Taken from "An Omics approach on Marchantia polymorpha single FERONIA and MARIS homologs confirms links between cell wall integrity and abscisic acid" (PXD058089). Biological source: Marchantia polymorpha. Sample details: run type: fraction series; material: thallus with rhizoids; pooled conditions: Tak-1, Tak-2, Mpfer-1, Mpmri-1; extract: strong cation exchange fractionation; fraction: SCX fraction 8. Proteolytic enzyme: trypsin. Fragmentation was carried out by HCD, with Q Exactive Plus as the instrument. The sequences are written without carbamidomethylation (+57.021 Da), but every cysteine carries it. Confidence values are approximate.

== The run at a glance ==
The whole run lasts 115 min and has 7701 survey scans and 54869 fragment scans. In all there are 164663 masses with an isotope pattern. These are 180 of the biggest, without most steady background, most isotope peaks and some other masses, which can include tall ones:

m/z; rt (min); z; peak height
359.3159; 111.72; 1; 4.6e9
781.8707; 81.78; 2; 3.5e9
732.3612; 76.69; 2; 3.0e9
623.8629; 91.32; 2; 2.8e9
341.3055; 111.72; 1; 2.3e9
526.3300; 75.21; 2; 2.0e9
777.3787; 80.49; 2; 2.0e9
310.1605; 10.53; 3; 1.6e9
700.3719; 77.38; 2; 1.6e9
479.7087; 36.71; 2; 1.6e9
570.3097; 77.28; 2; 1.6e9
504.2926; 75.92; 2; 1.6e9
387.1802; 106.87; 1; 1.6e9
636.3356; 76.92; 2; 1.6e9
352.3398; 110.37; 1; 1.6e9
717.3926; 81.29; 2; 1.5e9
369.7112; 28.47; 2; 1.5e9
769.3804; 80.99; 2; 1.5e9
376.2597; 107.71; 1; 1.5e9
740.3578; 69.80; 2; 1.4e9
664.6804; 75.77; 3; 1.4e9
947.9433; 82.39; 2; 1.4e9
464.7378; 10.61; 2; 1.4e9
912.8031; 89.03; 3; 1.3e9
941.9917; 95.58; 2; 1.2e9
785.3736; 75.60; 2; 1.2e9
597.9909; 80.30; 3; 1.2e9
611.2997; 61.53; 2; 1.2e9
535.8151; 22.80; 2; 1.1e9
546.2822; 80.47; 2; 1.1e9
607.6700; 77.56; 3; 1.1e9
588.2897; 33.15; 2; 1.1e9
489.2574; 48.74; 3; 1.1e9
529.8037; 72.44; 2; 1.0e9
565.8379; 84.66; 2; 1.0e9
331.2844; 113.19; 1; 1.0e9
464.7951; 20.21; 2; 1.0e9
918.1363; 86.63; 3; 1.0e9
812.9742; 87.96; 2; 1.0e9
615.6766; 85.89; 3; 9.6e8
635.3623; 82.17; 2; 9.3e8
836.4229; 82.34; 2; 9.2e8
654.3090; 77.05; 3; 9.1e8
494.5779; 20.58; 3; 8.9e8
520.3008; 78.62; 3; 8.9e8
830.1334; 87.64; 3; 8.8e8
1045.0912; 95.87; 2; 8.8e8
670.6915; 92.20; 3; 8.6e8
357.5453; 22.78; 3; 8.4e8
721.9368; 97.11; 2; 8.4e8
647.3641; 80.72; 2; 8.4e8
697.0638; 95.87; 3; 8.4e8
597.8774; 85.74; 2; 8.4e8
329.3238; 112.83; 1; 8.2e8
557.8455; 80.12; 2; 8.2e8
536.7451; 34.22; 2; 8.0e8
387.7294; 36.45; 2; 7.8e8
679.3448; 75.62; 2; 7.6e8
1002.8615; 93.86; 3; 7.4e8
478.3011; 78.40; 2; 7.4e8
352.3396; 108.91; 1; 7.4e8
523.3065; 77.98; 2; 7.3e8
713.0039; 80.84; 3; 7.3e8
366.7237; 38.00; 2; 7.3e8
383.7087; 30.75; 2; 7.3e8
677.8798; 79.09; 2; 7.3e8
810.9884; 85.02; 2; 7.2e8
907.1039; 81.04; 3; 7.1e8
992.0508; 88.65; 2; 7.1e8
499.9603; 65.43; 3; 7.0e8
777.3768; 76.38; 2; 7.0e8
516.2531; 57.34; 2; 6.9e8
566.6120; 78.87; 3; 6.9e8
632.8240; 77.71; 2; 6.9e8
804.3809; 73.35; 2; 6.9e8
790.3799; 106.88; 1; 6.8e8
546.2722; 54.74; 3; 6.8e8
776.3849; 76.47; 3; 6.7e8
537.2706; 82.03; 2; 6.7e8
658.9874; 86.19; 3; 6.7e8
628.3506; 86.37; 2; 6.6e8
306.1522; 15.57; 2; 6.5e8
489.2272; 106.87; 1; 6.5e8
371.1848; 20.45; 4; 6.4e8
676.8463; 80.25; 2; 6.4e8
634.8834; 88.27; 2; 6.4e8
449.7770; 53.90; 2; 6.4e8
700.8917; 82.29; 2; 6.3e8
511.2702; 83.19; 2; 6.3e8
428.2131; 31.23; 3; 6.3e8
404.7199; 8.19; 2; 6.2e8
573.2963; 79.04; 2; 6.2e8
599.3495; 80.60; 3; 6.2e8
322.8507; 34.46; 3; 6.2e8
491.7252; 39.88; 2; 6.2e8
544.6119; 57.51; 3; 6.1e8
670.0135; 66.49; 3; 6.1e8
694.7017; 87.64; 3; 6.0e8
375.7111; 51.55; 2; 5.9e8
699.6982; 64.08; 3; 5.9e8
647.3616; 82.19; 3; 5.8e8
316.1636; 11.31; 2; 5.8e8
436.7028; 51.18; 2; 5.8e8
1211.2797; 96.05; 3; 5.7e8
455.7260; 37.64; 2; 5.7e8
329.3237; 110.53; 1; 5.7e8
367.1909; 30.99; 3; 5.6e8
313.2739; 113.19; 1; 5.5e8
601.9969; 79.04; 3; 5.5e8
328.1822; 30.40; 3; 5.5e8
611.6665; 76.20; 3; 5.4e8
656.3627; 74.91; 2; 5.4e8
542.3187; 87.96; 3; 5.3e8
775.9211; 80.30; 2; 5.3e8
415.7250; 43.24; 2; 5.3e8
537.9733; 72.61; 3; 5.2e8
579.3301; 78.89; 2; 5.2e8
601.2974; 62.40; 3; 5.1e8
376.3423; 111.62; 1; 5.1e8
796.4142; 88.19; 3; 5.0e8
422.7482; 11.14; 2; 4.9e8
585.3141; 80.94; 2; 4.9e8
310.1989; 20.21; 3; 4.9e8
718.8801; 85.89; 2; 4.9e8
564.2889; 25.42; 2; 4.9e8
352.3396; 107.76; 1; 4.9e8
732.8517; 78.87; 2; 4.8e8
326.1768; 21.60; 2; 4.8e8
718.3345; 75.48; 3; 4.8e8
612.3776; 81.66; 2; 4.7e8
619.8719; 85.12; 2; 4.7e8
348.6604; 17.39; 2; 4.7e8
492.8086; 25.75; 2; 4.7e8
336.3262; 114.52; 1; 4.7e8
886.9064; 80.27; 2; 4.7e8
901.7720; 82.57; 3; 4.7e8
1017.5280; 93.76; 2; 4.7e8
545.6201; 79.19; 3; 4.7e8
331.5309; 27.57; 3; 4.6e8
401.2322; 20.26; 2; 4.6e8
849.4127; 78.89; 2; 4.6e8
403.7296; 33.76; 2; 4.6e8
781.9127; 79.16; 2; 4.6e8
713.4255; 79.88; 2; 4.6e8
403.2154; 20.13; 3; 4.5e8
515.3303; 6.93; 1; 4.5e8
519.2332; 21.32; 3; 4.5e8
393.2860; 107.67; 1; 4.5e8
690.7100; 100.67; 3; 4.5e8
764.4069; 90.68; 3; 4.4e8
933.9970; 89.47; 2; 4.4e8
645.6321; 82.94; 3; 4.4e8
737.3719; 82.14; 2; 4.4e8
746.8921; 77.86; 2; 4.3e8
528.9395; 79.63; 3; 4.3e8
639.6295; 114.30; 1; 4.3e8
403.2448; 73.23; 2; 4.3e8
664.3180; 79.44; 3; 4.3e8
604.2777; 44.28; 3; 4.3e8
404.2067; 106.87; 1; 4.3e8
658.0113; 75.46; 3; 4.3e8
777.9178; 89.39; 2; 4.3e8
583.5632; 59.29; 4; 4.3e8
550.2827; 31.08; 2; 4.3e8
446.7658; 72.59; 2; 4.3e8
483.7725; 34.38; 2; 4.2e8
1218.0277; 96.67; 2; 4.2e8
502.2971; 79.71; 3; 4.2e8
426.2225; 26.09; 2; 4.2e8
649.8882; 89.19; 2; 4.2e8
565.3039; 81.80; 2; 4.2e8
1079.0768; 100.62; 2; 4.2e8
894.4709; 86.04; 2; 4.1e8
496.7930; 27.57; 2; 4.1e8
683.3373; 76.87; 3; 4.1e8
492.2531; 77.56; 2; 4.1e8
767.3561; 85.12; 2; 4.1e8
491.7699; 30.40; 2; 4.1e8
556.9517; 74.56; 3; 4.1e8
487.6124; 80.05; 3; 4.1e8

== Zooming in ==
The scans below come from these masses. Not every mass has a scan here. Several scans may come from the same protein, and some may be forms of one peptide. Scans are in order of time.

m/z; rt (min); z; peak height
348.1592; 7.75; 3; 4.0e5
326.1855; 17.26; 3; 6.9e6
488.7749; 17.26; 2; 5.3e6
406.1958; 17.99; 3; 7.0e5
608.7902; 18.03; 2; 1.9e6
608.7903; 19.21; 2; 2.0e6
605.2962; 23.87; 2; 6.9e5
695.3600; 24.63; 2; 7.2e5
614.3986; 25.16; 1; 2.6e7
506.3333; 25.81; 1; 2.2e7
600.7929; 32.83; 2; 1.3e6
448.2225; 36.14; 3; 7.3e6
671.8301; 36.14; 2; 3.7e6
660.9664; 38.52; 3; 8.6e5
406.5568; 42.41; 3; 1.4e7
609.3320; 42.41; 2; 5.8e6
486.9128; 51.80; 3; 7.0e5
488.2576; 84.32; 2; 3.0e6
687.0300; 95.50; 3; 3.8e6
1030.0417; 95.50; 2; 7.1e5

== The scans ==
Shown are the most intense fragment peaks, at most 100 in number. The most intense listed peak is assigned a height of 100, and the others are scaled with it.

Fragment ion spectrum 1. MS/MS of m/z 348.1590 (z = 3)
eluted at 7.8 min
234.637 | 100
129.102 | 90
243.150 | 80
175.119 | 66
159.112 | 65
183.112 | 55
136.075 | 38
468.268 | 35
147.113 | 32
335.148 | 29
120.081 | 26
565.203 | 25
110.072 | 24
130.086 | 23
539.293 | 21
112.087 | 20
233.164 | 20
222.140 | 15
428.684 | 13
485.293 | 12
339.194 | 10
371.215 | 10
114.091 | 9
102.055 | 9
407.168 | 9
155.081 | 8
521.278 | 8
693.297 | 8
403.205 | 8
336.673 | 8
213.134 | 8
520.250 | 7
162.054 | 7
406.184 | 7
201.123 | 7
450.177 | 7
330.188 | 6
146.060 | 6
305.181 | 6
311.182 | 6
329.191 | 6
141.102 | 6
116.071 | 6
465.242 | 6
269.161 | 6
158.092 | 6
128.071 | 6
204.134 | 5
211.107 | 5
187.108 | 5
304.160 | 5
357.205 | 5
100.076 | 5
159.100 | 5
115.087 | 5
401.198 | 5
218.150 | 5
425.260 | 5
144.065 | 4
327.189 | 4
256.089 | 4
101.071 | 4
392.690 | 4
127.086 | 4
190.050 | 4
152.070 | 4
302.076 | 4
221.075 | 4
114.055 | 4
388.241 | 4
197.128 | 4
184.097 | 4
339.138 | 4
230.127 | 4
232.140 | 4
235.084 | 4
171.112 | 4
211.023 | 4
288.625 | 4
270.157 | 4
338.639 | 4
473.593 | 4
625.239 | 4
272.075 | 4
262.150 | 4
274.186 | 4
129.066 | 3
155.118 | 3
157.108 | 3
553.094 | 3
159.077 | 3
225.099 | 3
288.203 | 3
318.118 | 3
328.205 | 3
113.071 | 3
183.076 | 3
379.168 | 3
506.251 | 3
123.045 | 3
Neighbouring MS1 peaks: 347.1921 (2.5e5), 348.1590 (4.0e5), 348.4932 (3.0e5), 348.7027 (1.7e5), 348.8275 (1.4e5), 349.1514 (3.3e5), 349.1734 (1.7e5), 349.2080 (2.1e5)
Interpretation: SVYKDDCR
Probability: 95%
Not ruled out: nothing close
Ions assigned: y1 at 175.12, y2 at 335.15, y3 at 450.18, y4 at 565.20, y5 at 693.30, y6 2+ at 428.68, b2 at 187.11, y1-H2O at 157.11, y1-NH3 at 158.09, y5-NH3 2+ at 338.64, a2 at 159.11, Imm-R-NH3 at 112.09, Imm-Y at 136.08

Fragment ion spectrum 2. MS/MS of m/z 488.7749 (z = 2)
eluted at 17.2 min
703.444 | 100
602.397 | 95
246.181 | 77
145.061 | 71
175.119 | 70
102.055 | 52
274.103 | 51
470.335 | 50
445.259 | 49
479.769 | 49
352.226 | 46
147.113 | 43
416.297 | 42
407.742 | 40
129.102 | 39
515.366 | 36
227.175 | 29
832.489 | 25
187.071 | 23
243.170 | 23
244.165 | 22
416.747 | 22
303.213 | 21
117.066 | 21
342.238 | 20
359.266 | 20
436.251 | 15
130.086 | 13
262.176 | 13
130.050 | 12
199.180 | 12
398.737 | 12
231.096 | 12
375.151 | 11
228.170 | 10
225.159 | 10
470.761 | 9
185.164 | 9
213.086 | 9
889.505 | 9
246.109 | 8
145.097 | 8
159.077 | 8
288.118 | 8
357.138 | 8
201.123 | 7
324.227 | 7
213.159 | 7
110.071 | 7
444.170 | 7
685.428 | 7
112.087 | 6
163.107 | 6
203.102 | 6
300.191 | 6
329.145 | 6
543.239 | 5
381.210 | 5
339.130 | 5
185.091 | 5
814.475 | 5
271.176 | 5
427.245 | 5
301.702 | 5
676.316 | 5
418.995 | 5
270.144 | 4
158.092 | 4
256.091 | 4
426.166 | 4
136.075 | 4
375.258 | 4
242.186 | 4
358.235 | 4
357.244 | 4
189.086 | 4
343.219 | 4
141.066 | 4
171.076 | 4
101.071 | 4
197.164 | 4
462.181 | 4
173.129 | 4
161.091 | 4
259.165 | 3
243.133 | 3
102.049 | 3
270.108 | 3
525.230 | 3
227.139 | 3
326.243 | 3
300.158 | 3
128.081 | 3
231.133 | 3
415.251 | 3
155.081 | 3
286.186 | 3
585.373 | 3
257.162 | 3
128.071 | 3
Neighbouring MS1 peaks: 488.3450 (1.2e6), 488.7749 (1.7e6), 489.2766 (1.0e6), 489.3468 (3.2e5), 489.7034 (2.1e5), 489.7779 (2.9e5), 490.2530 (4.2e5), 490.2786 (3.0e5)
Interpretation: SGETSVLKR
Probability: 99%
Not ruled out: nothing close
Ions assigned: y1 at 175.12, y2 at 303.21, y3 at 416.30, y4 at 515.37, y5 at 602.40, y5 2+ at 301.70, y6 at 703.44, y6 2+ at 352.23, y7 at 832.49, y7 2+ at 416.75, y8 at 889.51, y8 2+ at 445.26, b2 at 145.06, b3 at 274.10, b4 at 375.15, b5 at 462.18, y1-NH3 at 158.09, y2-NH3 at 286.19, y5-NH3 at 585.37, y6-H2O at 685.43, y6-H2O 2+ at 343.22, y7-H2O at 814.48, y7-H2O 2+ at 407.74, y8-H2O 2+ at 436.25, b3-H2O at 256.09, b4-H2O at 357.14, b5-H2O at 444.17, b6-H2O at 543.24, a2 at 117.07, a3 at 246.11, p-H2O 2+ at 479.77, int. GE-CO at 159.08, int. TS-CO at 161.09, int. TS-H2O at 171.08, int. VL-CO at 185.16, int. GE at 187.07, int. TS at 189.09, int. ET-CO at 203.10, int. ET-H2O at 213.09, int. VL at 213.16, int. ET at 231.10, int. LK at 242.19, int. GET-H2O at 270.11, int. GET at 288.12, int. SVL at 300.19, Imm-E at 102.06, Imm-R-NH3 at 112.09

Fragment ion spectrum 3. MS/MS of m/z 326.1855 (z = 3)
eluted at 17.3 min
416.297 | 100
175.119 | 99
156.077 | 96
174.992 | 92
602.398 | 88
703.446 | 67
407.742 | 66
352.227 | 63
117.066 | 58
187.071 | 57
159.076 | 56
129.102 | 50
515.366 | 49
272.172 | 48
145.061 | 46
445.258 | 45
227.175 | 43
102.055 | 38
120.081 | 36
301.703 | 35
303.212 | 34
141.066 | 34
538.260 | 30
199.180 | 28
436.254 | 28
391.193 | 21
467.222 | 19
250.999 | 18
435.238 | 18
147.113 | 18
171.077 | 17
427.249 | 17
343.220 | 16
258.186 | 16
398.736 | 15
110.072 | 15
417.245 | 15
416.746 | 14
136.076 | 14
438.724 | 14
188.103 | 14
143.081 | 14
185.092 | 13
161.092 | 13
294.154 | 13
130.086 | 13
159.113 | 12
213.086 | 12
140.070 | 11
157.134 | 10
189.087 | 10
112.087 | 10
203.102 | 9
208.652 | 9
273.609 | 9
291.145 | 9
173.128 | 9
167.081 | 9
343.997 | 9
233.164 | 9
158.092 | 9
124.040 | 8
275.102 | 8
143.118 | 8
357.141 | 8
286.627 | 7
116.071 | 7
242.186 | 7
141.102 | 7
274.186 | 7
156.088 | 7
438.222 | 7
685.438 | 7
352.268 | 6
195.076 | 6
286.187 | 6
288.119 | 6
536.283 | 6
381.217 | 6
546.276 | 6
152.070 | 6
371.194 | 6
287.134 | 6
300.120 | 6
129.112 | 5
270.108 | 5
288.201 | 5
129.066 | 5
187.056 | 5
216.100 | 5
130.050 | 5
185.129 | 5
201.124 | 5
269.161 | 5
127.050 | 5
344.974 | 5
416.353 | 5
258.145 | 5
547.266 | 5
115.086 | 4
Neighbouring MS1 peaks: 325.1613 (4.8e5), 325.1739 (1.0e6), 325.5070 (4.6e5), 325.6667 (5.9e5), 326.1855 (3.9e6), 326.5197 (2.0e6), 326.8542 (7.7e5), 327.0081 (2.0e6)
The same neutral mass as scan 2, at another charge and at about the same time. Recurring here: scan 2's y3, y4, y5, y5 2+, y6, y6 2+, y7 2+ and y8 2+.
Interpretation: SGETSVLKR
Probability: 99%
Not ruled out: nothing close
Ions assigned: y1 at 175.12, y2 at 303.21, y3 at 416.30, y3 2+ at 208.65, y4 at 515.37, y4 2+ at 258.19, y5 at 602.40, y5 2+ at 301.70, y6 at 703.45, y6 2+ at 352.23, y7 2+ at 416.75, y8 2+ at 445.26, b2 at 145.06, y1-NH3 at 158.09, y2-NH3 at 286.19, y6-H2O at 685.44, y6-H2O 2+ at 343.22, y7-H2O 2+ at 407.74, y8-H2O 2+ at 436.25, b2-H2O at 127.05, b4-H2O at 357.14, a2 at 117.07, int. GE-CO at 159.08, int. TS-CO at 161.09, int. TS-H2O at 171.08, int. GE at 187.07, int. TS at 189.09, int. LK at 242.19, int. GET-H2O at 270.11, int. GET at 288.12, Imm-E at 102.06, Imm-R-NH3 at 112.09, Imm-R at 129.11, y7 2+ M+1 at 417.25

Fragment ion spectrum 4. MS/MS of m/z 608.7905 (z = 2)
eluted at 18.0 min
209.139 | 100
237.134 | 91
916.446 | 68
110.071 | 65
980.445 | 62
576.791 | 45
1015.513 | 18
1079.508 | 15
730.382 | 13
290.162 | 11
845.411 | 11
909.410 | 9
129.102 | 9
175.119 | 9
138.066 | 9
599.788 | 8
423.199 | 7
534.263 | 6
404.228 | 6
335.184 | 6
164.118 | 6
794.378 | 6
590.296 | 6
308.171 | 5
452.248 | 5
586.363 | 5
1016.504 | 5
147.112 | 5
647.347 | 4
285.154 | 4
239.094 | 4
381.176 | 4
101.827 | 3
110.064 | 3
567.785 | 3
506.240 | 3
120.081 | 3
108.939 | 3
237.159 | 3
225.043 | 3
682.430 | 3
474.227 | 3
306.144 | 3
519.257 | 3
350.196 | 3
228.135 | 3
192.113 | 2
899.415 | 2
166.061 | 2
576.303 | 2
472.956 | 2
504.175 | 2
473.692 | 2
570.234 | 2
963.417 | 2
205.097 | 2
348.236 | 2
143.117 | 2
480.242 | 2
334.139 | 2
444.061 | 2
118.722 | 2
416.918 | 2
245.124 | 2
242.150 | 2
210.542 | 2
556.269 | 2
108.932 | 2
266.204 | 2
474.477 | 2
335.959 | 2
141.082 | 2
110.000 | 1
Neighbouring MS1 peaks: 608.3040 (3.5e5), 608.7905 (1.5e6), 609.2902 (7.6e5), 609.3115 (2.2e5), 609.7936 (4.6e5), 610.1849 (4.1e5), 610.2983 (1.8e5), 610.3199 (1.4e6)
Interpretation: HVADM[+15.9949]INSASR
Probability: 99%
Not ruled out: nothing close
Ions assigned: y1 at 175.12, y5 at 534.26, y6 at 647.35, y7 at 794.38, y8 at 909.41, y9 at 980.45, y10 at 1079.51, b2 at 237.13, b3 at 308.17, b4 at 423.20, b5 at 570.23, y2-NH3 at 245.12, y7-CH4SO at 730.38, y8-CH4SO at 845.41, y9-CH4SO at 916.45, y9-NH3 at 963.42, y10-CH4SO at 1015.51, b3-H2O at 290.16, a2 at 209.14, p-CH4SO 2+ at 576.79, p-H2O 2+ at 599.79, int. IN at 228.14, Imm-H at 110.07

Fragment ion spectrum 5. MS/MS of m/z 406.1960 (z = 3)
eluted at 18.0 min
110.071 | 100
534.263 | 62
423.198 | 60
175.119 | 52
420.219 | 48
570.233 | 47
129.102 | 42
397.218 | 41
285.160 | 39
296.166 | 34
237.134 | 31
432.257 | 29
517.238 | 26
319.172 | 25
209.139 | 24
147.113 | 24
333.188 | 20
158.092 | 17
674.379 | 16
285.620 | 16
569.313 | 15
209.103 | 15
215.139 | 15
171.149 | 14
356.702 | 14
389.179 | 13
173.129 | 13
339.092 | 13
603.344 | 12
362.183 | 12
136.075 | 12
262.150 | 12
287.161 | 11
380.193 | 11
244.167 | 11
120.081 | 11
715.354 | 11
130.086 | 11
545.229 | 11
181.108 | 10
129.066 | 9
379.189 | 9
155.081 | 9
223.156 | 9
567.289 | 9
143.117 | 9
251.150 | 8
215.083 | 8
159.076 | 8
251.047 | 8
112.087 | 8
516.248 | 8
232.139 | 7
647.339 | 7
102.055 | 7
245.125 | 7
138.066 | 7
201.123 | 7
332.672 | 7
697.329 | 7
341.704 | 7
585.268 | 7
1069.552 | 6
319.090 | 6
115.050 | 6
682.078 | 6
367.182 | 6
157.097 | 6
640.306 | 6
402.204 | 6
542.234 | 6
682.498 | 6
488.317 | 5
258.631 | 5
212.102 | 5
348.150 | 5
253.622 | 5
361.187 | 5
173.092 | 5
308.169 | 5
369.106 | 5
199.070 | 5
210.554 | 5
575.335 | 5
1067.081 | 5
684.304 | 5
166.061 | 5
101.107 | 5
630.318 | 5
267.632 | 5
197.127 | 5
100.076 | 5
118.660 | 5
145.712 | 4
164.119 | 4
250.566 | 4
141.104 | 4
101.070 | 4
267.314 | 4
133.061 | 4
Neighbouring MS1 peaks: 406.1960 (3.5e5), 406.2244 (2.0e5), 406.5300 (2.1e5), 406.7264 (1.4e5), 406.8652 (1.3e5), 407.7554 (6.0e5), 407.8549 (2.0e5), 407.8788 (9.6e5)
Same neutral mass as scan 4, in a different charge state and at about the same time. Recurring here: scan 4's b2, b3, b4, b5, y1, y5 and y6.
Interpretation: HVADM[+15.9949]INSASR
Probability: 99%
Not ruled out: nothing close
Ions assigned: y1 at 175.12, y2 at 262.15, y3 at 333.19, y4 at 420.22, y5 at 534.26, y5 2+ at 267.63, y6 at 647.34, b2 at 237.13, b3 at 308.17, b4 at 423.20, b4 2+ at 212.10, b5 at 570.23, b5 2+ at 285.62, y1-NH3 at 158.09, y2-NH3 at 245.13, y4-H2O at 402.20, y5-H2O at 516.25, y5-NH3 at 517.24, y5-H2O 2+ at 258.63, y6-NH3 at 630.32, y7-NH3 2+ at 389.18, a2 at 209.14, a5 at 542.23, int. SA at 159.08, Imm-H at 110.07, Imm-R-NH3 at 112.09

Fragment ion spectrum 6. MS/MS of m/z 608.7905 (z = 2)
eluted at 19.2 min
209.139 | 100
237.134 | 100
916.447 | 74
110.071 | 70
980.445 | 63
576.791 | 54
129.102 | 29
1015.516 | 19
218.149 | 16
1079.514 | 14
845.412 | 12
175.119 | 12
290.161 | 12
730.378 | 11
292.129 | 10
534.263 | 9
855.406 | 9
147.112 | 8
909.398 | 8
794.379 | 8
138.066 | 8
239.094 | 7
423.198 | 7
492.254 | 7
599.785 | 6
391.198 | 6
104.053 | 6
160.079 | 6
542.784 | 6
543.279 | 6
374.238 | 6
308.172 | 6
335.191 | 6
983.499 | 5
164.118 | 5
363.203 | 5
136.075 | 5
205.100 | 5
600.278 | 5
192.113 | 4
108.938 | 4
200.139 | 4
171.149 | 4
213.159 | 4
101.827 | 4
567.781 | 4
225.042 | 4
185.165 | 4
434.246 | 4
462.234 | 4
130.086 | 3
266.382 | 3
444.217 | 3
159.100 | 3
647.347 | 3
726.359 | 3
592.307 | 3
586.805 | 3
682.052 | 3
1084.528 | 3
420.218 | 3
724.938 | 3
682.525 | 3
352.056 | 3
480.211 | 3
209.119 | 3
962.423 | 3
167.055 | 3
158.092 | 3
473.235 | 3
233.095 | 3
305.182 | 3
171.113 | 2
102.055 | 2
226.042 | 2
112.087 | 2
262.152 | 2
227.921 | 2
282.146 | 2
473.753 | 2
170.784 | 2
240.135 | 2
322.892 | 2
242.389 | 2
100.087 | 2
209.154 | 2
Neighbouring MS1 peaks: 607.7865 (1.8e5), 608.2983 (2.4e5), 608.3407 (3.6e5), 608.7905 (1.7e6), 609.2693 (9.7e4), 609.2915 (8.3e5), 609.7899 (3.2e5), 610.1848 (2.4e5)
Same precursor as scan 4. Recurring here: scan 4's b4, y1, y5, y6, y7, y8, y9 and y10.
Interpretation: HVADM[+15.9949]INSASR
Probability: 99%
Not ruled out: nothing close
Ions assigned: y1 at 175.12, y2 at 262.15, y4 at 420.22, y5 at 534.26, y6 at 647.35, y7 at 794.38, y8 at 909.40, y9 at 980.45, y10 at 1079.51, b2 at 237.13, b3 at 308.17, b4 at 423.20, y1-NH3 at 158.09, y7-CH4SO at 730.38, y8-CH4SO at 845.41, y9-CH4SO at 916.45, y10-CH4SO at 1015.52, b3-H2O at 290.16, a2 at 209.14, p-CH4SO 2+ at 576.79, p-H2O 2+ at 599.79, p-NH3 2+ at 600.28, int. VA at 171.11, Imm-M at 104.05, Imm-H at 110.07, Imm-R-NH3 at 112.09

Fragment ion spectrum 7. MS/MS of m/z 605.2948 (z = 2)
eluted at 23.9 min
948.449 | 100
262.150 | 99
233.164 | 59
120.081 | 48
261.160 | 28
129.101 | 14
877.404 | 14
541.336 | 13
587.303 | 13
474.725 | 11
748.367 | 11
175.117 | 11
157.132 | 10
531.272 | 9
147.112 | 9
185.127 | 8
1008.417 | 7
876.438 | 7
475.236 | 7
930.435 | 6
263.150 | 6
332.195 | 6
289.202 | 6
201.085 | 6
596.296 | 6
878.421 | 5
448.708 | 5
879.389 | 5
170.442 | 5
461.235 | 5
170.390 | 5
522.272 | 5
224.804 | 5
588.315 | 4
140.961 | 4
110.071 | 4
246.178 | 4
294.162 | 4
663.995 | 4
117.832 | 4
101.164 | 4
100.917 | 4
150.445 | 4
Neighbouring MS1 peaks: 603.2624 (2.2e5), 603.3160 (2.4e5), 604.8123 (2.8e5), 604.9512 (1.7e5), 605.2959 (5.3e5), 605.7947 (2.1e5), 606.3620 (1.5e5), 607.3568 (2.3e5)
Interpretation: unidentified

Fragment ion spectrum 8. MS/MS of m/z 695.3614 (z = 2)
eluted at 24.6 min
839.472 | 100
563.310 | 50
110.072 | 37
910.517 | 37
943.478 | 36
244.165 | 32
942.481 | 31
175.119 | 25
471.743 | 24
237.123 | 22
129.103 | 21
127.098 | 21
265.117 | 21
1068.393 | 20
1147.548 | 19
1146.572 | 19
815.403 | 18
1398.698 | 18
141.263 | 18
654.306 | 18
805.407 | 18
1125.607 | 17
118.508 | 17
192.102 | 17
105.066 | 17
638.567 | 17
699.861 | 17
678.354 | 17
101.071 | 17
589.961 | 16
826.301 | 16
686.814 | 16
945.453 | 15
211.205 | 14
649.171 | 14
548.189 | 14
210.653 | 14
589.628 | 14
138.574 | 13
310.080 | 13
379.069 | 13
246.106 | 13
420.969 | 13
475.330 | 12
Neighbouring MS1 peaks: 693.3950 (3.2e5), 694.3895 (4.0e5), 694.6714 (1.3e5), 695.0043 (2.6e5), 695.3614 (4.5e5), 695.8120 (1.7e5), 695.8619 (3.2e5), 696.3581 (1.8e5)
Interpretation: YTSQAPSRPSAPK
Probability: 55%
Not ruled out: nothing close
Ions assigned: y2 at 244.17, y8 at 839.47, y9 at 910.52, y11 at 1125.61, y11 2+ at 563.31, b2 at 265.12, b11 at 1146.57, y1-H2O at 129.10, a2 at 237.12, Imm-Q at 101.07

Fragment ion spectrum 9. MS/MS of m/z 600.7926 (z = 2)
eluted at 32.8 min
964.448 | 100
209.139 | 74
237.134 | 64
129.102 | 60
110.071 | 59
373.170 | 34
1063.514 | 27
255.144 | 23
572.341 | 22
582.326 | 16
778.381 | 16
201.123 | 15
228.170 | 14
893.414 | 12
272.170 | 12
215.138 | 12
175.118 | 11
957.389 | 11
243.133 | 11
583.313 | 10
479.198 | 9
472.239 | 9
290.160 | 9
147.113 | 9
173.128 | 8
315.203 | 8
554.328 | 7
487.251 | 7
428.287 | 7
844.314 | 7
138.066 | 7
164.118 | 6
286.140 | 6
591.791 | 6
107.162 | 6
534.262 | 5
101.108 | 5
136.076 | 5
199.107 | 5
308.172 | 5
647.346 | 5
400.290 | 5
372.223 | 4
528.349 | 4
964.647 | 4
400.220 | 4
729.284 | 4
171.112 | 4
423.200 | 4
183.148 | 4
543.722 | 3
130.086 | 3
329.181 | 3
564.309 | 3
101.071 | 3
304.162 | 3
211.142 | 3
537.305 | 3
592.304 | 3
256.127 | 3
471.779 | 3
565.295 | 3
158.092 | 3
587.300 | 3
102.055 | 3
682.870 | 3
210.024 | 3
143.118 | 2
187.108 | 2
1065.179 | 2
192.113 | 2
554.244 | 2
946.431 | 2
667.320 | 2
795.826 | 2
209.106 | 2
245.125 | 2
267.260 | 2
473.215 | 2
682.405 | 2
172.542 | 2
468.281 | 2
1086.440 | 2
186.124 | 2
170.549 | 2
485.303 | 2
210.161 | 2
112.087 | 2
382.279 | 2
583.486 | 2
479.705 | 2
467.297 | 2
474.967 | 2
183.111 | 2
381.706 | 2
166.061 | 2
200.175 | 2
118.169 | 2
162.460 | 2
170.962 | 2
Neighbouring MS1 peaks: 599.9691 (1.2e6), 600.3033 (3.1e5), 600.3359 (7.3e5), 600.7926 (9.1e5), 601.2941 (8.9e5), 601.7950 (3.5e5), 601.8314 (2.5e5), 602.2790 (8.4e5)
Compared with scan 5, this peptide measures about 16.00 Da lighter. Shared peaks include that scan's b2, b3, b4, y1, y5 and y6. Shifted by that mass: that scan's b5 to 554.24.
Interpretation: HVADMINSASR
Probability: 99%
Not ruled out: nothing close
Ions assigned: y1 at 175.12, y5 at 534.26, y6 at 647.35, y7 at 778.38, y8 at 893.41, y9 at 964.45, y10 at 1063.51, b2 at 237.13, b3 at 308.17, b4 at 423.20, b5 at 554.24, b6 at 667.32, y1-NH3 at 158.09, y2-NH3 at 245.13, y9-H2O at 946.43, b3-H2O at 290.16, a2 at 209.14, p-H2O 2+ at 591.79, int. VA-CO at 143.12, int. VA at 171.11, int. VAD at 286.14, Imm-H at 110.07, Imm-R-NH3 at 112.09

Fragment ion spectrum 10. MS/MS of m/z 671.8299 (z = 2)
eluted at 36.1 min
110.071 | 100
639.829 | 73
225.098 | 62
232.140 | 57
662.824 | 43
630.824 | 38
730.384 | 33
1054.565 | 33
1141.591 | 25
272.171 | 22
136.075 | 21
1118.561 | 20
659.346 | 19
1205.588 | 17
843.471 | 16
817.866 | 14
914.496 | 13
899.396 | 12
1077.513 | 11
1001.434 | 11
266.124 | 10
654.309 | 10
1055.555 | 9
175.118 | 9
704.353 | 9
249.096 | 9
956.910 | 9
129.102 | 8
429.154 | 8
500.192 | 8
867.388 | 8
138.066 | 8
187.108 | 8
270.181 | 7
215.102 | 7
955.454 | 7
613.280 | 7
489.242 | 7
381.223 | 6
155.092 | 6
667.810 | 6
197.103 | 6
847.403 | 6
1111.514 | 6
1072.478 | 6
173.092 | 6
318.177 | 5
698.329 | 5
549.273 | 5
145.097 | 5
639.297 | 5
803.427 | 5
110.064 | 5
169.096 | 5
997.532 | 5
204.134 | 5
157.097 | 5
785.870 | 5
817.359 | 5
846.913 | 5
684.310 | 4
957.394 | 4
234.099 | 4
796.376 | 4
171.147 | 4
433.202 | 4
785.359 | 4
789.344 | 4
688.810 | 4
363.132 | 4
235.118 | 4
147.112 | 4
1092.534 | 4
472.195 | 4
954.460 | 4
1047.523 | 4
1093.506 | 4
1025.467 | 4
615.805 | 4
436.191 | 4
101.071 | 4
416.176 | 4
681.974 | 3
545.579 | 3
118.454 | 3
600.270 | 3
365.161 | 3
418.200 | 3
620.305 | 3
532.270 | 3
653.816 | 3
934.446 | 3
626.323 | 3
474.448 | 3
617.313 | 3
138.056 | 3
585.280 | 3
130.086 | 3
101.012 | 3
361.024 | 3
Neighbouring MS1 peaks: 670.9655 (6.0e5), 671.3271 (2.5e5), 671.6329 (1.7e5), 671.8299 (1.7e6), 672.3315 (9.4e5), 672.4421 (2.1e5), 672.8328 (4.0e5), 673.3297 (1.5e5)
Interpretation: HSGM[+15.9949]AIAGLAADGR
Probability: 99%
Not ruled out: nothing close
Ions assigned: y1 at 175.12, y2 at 232.14, y4 at 418.20, y5 at 489.24, y7 at 659.35, y8 at 730.38, y9 at 843.47, y10 at 914.50, y12 at 1118.56, y13 at 1205.59, b2 at 225.10, b4 at 429.15, b5 at 500.19, b6 at 613.28, b7 at 684.31, b12 at 1111.51, y12-CH4SO at 1054.57, y13-CH4SO at 1141.59, b5-CH4SO at 436.19, b6-CH4SO at 549.27, b12-CH4SO at 1047.52, b12-H2O at 1093.51, a2 at 197.10, a5 at 472.20, a6 at 585.28, p-CH4SO 2+ at 639.83, p-H2O 2+ at 662.82, int. SGM[+15.9949]A at 363.13, Imm-H at 110.07

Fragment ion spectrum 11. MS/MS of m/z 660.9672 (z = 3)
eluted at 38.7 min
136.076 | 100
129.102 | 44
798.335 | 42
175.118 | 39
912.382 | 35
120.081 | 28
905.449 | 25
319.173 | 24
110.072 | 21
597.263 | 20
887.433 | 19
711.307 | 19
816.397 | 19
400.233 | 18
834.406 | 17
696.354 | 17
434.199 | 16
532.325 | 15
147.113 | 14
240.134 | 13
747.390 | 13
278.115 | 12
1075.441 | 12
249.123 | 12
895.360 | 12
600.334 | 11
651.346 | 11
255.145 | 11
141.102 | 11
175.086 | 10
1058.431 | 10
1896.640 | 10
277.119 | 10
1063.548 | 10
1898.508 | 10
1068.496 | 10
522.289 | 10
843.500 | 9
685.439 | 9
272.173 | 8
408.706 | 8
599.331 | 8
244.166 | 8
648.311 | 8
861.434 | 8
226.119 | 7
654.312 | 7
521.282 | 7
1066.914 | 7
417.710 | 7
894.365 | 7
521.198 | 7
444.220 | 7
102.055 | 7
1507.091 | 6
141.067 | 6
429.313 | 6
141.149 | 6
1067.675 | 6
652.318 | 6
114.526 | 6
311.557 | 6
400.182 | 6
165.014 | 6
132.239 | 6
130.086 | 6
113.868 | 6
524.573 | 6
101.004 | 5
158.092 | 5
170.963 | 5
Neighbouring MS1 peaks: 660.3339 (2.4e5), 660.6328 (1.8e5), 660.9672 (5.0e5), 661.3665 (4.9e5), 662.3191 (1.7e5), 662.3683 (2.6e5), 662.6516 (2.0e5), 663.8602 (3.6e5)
Interpretation: VLHGGGPESAYNSNYDSGR via the M+1 peak
Probability: 99%
Not ruled out: nothing close
Ions assigned: y1 at 175.12, y3 at 319.17, y4 at 434.20, y5 at 597.26, y6 at 711.31, y7 at 798.34, y8 at 912.38, y9 at 1075.44, b6 at 521.28, b9 at 834.41, b9 2+ at 417.71, b10 at 905.45, b11 at 1068.50, y1-NH3 at 158.09, y8-H2O at 894.37, y8-NH3 at 895.36, y9-NH3 at 1058.43, b7-H2O at 600.33, b9-H2O at 816.40, b9-H2O 2+ at 408.71, b10-H2O at 887.43, b10-H2O 2+ at 444.22, int. YN at 278.12, Imm-E at 102.06, Imm-H at 110.07, Imm-Y at 136.08, b6 M+1 at 522.29

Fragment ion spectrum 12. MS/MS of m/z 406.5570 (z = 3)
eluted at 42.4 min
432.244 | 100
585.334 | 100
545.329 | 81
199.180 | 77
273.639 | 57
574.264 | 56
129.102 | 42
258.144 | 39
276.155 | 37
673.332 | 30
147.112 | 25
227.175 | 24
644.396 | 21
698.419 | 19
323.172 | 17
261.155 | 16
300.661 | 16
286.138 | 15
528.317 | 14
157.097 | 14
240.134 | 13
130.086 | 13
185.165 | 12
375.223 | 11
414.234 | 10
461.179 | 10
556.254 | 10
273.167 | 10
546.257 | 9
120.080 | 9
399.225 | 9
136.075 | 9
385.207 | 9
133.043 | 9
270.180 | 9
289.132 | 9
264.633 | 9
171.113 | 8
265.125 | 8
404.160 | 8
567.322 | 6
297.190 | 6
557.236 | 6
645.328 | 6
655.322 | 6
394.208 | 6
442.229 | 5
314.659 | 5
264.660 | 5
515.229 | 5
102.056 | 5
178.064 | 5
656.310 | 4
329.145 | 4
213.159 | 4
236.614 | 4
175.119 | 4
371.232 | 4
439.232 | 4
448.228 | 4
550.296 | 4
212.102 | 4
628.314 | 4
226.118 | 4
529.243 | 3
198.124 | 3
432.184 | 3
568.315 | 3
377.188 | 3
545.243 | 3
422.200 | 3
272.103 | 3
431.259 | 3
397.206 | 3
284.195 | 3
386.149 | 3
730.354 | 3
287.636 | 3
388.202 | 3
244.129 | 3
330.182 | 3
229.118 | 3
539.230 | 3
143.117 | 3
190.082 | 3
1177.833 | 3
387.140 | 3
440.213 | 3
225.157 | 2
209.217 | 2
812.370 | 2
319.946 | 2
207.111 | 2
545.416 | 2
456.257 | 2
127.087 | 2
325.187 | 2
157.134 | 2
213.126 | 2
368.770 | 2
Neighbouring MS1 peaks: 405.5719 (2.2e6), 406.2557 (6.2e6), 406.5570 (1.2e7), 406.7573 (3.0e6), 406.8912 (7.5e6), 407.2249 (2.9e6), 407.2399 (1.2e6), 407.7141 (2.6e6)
Interpretation: CKDGIVLGVEK
Probability: 99%
Not ruled out: nothing close
Ions assigned: y1 at 147.11, y2 at 276.16, y3 at 375.22, y4 at 432.24, y5 at 545.33, y5 2+ at 273.17, y6 at 644.40, b2 at 289.13, b3 at 404.16, b4 at 461.18, b5 at 574.26, b5 2+ at 287.64, b6 at 673.33, y1-H2O at 129.10, y1-NH3 at 130.09, y2-H2O at 258.14, y4-H2O at 414.23, y9-H2O 2+ at 456.26, b2-NH3 at 272.10, b3-H2O at 386.15, b5-H2O at 556.25, b5-NH3 at 557.24, b6-H2O at 655.32, b6-NH3 at 656.31, a1 at 133.04, int. GI-CO at 143.12, int. GV at 157.10, int. GI at 171.11, int. IV-CO at 185.17, int. IV at 213.16, int. VE at 229.12, int. KD at 244.13, int. GIV at 270.18, int. DGI at 286.14, int. DGIV at 385.21, int. LGVE at 399.23, Imm-E at 102.06
Likely interfering peptide: LLGPGLNK, charge 2, m/z 406.26; its peaks: b2 at 227.18, y2 at 261.16, b3 at 284.20, y4 at 431.26, y5 at 528.32, y6 at 585.33, y7 at 698.42

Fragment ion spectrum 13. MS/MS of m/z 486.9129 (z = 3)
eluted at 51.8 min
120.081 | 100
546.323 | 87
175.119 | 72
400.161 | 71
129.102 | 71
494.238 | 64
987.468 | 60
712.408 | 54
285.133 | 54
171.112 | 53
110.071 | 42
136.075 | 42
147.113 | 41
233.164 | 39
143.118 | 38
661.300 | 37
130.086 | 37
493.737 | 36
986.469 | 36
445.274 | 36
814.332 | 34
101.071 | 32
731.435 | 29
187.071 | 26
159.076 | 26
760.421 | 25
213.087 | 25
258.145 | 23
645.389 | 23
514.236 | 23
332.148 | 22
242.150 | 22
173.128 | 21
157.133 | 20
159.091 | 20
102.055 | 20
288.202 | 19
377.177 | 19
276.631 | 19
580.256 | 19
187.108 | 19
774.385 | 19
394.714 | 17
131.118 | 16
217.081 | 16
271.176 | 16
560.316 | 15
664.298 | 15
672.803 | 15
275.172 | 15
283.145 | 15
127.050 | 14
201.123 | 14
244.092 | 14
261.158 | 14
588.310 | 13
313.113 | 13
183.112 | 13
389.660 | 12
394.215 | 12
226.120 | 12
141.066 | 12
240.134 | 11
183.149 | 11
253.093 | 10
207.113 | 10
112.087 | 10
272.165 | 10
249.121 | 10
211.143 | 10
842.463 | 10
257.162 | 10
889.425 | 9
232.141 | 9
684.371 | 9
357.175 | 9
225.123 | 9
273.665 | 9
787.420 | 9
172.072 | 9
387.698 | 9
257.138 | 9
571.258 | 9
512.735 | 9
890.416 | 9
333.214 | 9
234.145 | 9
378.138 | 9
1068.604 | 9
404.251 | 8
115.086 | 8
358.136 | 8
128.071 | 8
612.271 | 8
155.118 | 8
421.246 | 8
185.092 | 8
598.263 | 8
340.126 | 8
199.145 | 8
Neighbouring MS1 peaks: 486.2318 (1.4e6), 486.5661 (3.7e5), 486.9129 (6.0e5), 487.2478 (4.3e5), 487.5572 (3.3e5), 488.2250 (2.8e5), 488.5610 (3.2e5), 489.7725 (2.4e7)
Interpretation: FHDPTTDVTGLQK
Probability: 99%
Not ruled out: nothing close
Ions assigned: y1 at 147.11, y2 at 275.17, y4 at 445.27, y5 at 546.32, y5 2+ at 273.67, y6 at 645.39, y7 at 760.42, b2 at 285.13, b3 at 400.16, b5 at 598.26, b7 at 814.33, y1-H2O at 129.10, y1-NH3 at 130.09, y2-H2O at 257.16, y2-NH3 at 258.15, b5-H2O at 580.26, a2 at 257.14, Imm-Q at 101.07, Imm-H at 110.07, Imm-F at 120.08
Likely interfering peptide: IGEGNPDIFHSDR, charge 3, m/z 486.23; its peaks: b2 at 171.11, y1 at 175.12, b4 at 357.18, y3 at 377.18, y4 at 514.24, y5 at 661.30, y6 at 774.39, y8 at 986.47

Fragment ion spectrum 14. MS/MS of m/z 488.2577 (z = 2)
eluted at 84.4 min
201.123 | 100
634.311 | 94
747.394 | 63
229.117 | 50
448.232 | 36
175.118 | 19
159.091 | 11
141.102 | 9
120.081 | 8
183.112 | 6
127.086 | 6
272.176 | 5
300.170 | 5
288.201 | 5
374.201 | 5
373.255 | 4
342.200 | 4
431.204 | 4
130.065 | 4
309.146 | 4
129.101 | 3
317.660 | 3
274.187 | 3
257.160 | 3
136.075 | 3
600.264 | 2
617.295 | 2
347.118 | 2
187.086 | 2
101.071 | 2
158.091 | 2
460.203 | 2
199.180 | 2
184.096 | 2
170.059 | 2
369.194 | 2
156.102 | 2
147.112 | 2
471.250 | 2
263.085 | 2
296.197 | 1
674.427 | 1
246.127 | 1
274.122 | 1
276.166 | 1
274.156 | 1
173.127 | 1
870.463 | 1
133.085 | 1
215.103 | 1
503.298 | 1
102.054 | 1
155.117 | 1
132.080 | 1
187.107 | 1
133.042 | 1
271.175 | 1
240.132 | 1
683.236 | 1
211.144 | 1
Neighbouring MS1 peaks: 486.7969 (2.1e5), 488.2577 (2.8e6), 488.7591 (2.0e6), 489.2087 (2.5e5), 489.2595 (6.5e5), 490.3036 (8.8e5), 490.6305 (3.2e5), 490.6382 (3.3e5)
Interpretation: DLLWCLR
Probability: 99%
Not ruled out: nothing close
Ions assigned: y1 at 175.12, y2 at 288.20, y3 at 448.23, y4 at 634.31, y4 2+ at 317.66, y5 at 747.39, y5 2+ at 374.20, b2 at 229.12, b3 at 342.20, y1-NH3 at 158.09, y2-NH3 at 271.18, y3-NH3 at 431.20, y4-NH3 2+ at 309.15, a2 at 201.12, int. CL-CO at 246.13, int. LW-CO at 272.18, int. CL at 274.12, int. LW at 300.17, int. WC at 347.12, int. LWC at 460.20, Imm-C(cam) at 133.04, Imm-W at 159.09

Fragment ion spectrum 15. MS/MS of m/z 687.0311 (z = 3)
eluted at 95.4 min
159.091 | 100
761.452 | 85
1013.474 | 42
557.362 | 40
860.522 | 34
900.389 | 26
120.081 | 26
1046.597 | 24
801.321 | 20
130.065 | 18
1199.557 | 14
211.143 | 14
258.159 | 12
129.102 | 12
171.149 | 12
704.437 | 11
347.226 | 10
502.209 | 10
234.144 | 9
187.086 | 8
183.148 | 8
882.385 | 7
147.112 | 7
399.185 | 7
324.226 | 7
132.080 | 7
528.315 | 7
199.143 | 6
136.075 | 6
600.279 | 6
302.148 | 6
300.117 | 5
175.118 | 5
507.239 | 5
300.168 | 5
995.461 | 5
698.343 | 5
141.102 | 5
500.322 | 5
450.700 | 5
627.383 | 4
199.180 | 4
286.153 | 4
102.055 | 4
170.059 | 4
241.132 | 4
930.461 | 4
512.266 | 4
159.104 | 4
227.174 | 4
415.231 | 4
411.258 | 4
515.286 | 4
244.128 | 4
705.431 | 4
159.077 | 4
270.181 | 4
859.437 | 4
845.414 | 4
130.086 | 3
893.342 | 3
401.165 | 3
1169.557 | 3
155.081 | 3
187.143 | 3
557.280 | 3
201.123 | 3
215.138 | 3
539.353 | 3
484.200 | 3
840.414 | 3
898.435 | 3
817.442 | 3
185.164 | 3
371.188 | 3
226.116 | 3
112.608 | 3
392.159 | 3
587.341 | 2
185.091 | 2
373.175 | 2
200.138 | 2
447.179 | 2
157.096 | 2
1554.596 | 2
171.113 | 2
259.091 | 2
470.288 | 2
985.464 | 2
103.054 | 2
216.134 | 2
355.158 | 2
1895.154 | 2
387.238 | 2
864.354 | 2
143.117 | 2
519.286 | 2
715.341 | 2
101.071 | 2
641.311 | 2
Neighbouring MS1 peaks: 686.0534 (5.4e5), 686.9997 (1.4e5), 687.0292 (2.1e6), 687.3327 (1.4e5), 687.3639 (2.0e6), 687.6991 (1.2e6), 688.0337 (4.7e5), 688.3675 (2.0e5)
Interpretation: DKEEPSDVLWVGFPLLSK
Probability: 99%
Not ruled out: nothing close
Ions assigned: y1 at 147.11, y2 at 234.14, y3 at 347.23, y5 at 557.36, y6 at 704.44, y7 at 761.45, y8 at 860.52, y9 at 1046.60, b2 at 244.13, b3 at 373.18, b4 at 502.21, b7 at 801.32, b7 2+ at 401.17, b8 at 900.39, b8 2+ at 450.70, b9 at 1013.47, b9 2+ at 507.24, b10 at 1199.56, b10 2+ at 600.28, y1-H2O at 129.10, y1-NH3 at 130.09, y5-H2O at 539.35, y5-H2O 2+ at 270.18, y9-NH3 2+ at 515.29, b2-H2O at 226.12, b3-H2O at 355.16, b4-H2O at 484.20, b7-H2O 2+ at 392.16, b8-H2O at 882.39, b9-H2O at 995.46, a2 at 216.13, int. VG at 157.10, int. PL-CO at 183.15, int. PS at 185.09, int. LL-CO at 199.18, int. LS at 201.12, int. PL at 211.14, int. LL at 227.17, int. WV-CO at 258.16, int. EE at 259.09, int. WV at 286.15, int. PSD at 300.12, int. LW at 300.17, int. GFP at 302.15, int. PLL at 324.23, int. PSDV at 399.19, int. PLLS at 411.26, int. GFPL at 415.23, int. PSDVL at 512.27, int. PSDVLW at 698.34, Imm-E at 102.06, Imm-F at 120.08, Imm-W at 159.09

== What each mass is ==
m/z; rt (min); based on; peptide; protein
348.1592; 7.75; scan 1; SVYKDDCR; Uncharacterized protein (A0A176WGH4)
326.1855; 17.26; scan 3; SGETSVLKR; Uncharacterized protein (A0AAF6B2E8)
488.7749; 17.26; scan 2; SGETSVLKR; Uncharacterized protein (A0AAF6B2E8)
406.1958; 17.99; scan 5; HVADM[+15.9949]INSASR; Uncharacterized protein (A0AAF6B2E8)
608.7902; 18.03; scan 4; HVADM[+15.9949]INSASR; Uncharacterized protein (A0AAF6B2E8)
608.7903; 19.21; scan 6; HVADM[+15.9949]INSASR; Uncharacterized protein (A0AAF6B2E8)
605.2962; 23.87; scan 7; no label; -
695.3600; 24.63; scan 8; YTSQAPSRPSAPK (uncertain); RRM domain-containing protein (A0A176WEC9), if the peptide is right
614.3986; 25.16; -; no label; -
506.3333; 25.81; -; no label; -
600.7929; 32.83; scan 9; HVADMINSASR; Uncharacterized protein (A0AAF6B2E8)
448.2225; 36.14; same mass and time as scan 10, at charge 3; HSGM[+15.9949]AIAGLAADGR; Proteasome subunit alpha type (A0A2R6XN50)
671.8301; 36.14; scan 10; HSGM[+15.9949]AIAGLAADGR; Proteasome subunit alpha type (A0A2R6XN50)
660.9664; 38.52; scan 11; VLHGGGPESAYNSNYDSGR via the M+1 peak; RRM domain-containing protein (A0A176WEC9)
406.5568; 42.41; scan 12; CKDGIVLGVEK; Proteasome subunit alpha type (A0A2R6XN50)
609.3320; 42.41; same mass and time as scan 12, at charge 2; CKDGIVLGVEK; Proteasome subunit alpha type (A0A2R6XN50)
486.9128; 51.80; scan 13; FHDPTTDVTGLQK; Uncharacterized protein (A0A176WGH4)
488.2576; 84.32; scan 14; DLLWCLR; Uncharacterized protein (A0AAF6B2E8)
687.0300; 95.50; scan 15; DKEEPSDVLWVGFPLLSK; RRM domain-containing protein (A0A176WEC9)
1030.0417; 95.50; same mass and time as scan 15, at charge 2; DKEEPSDVLWVGFPLLSK; RRM domain-containing protein (A0A176WEC9)

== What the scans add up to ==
- Scans 1 and 13: 2 peptides of Uncharacterized protein (AXG93_1962s1030, A0A176WGH4). These scans cover residues 135-155 of its 248 residues.
- Scans 2, 3, 4, 5, 6, 9 and 14: 3 peptides of Uncharacterized protein (Mp_3g19100, A0AAF6B2E8). These scans cover residues 203-213, 420-428 and 441-447 of its 520 residues.
- Scans 10 and 12: 2 peptides of Proteasome subunit alpha type (MARPO_0008s0273, A0A2R6XN50). These scans cover residues 42-52 and 73-86 of its 164 residues.
- Scans 11 and 15: 2 peptides of RRM domain-containing protein (AXG93_3415s1200, A0A176WEC9). These scans cover residues 314-331 and 533-551 of its 1251 residues. Scan 8 may belong here too.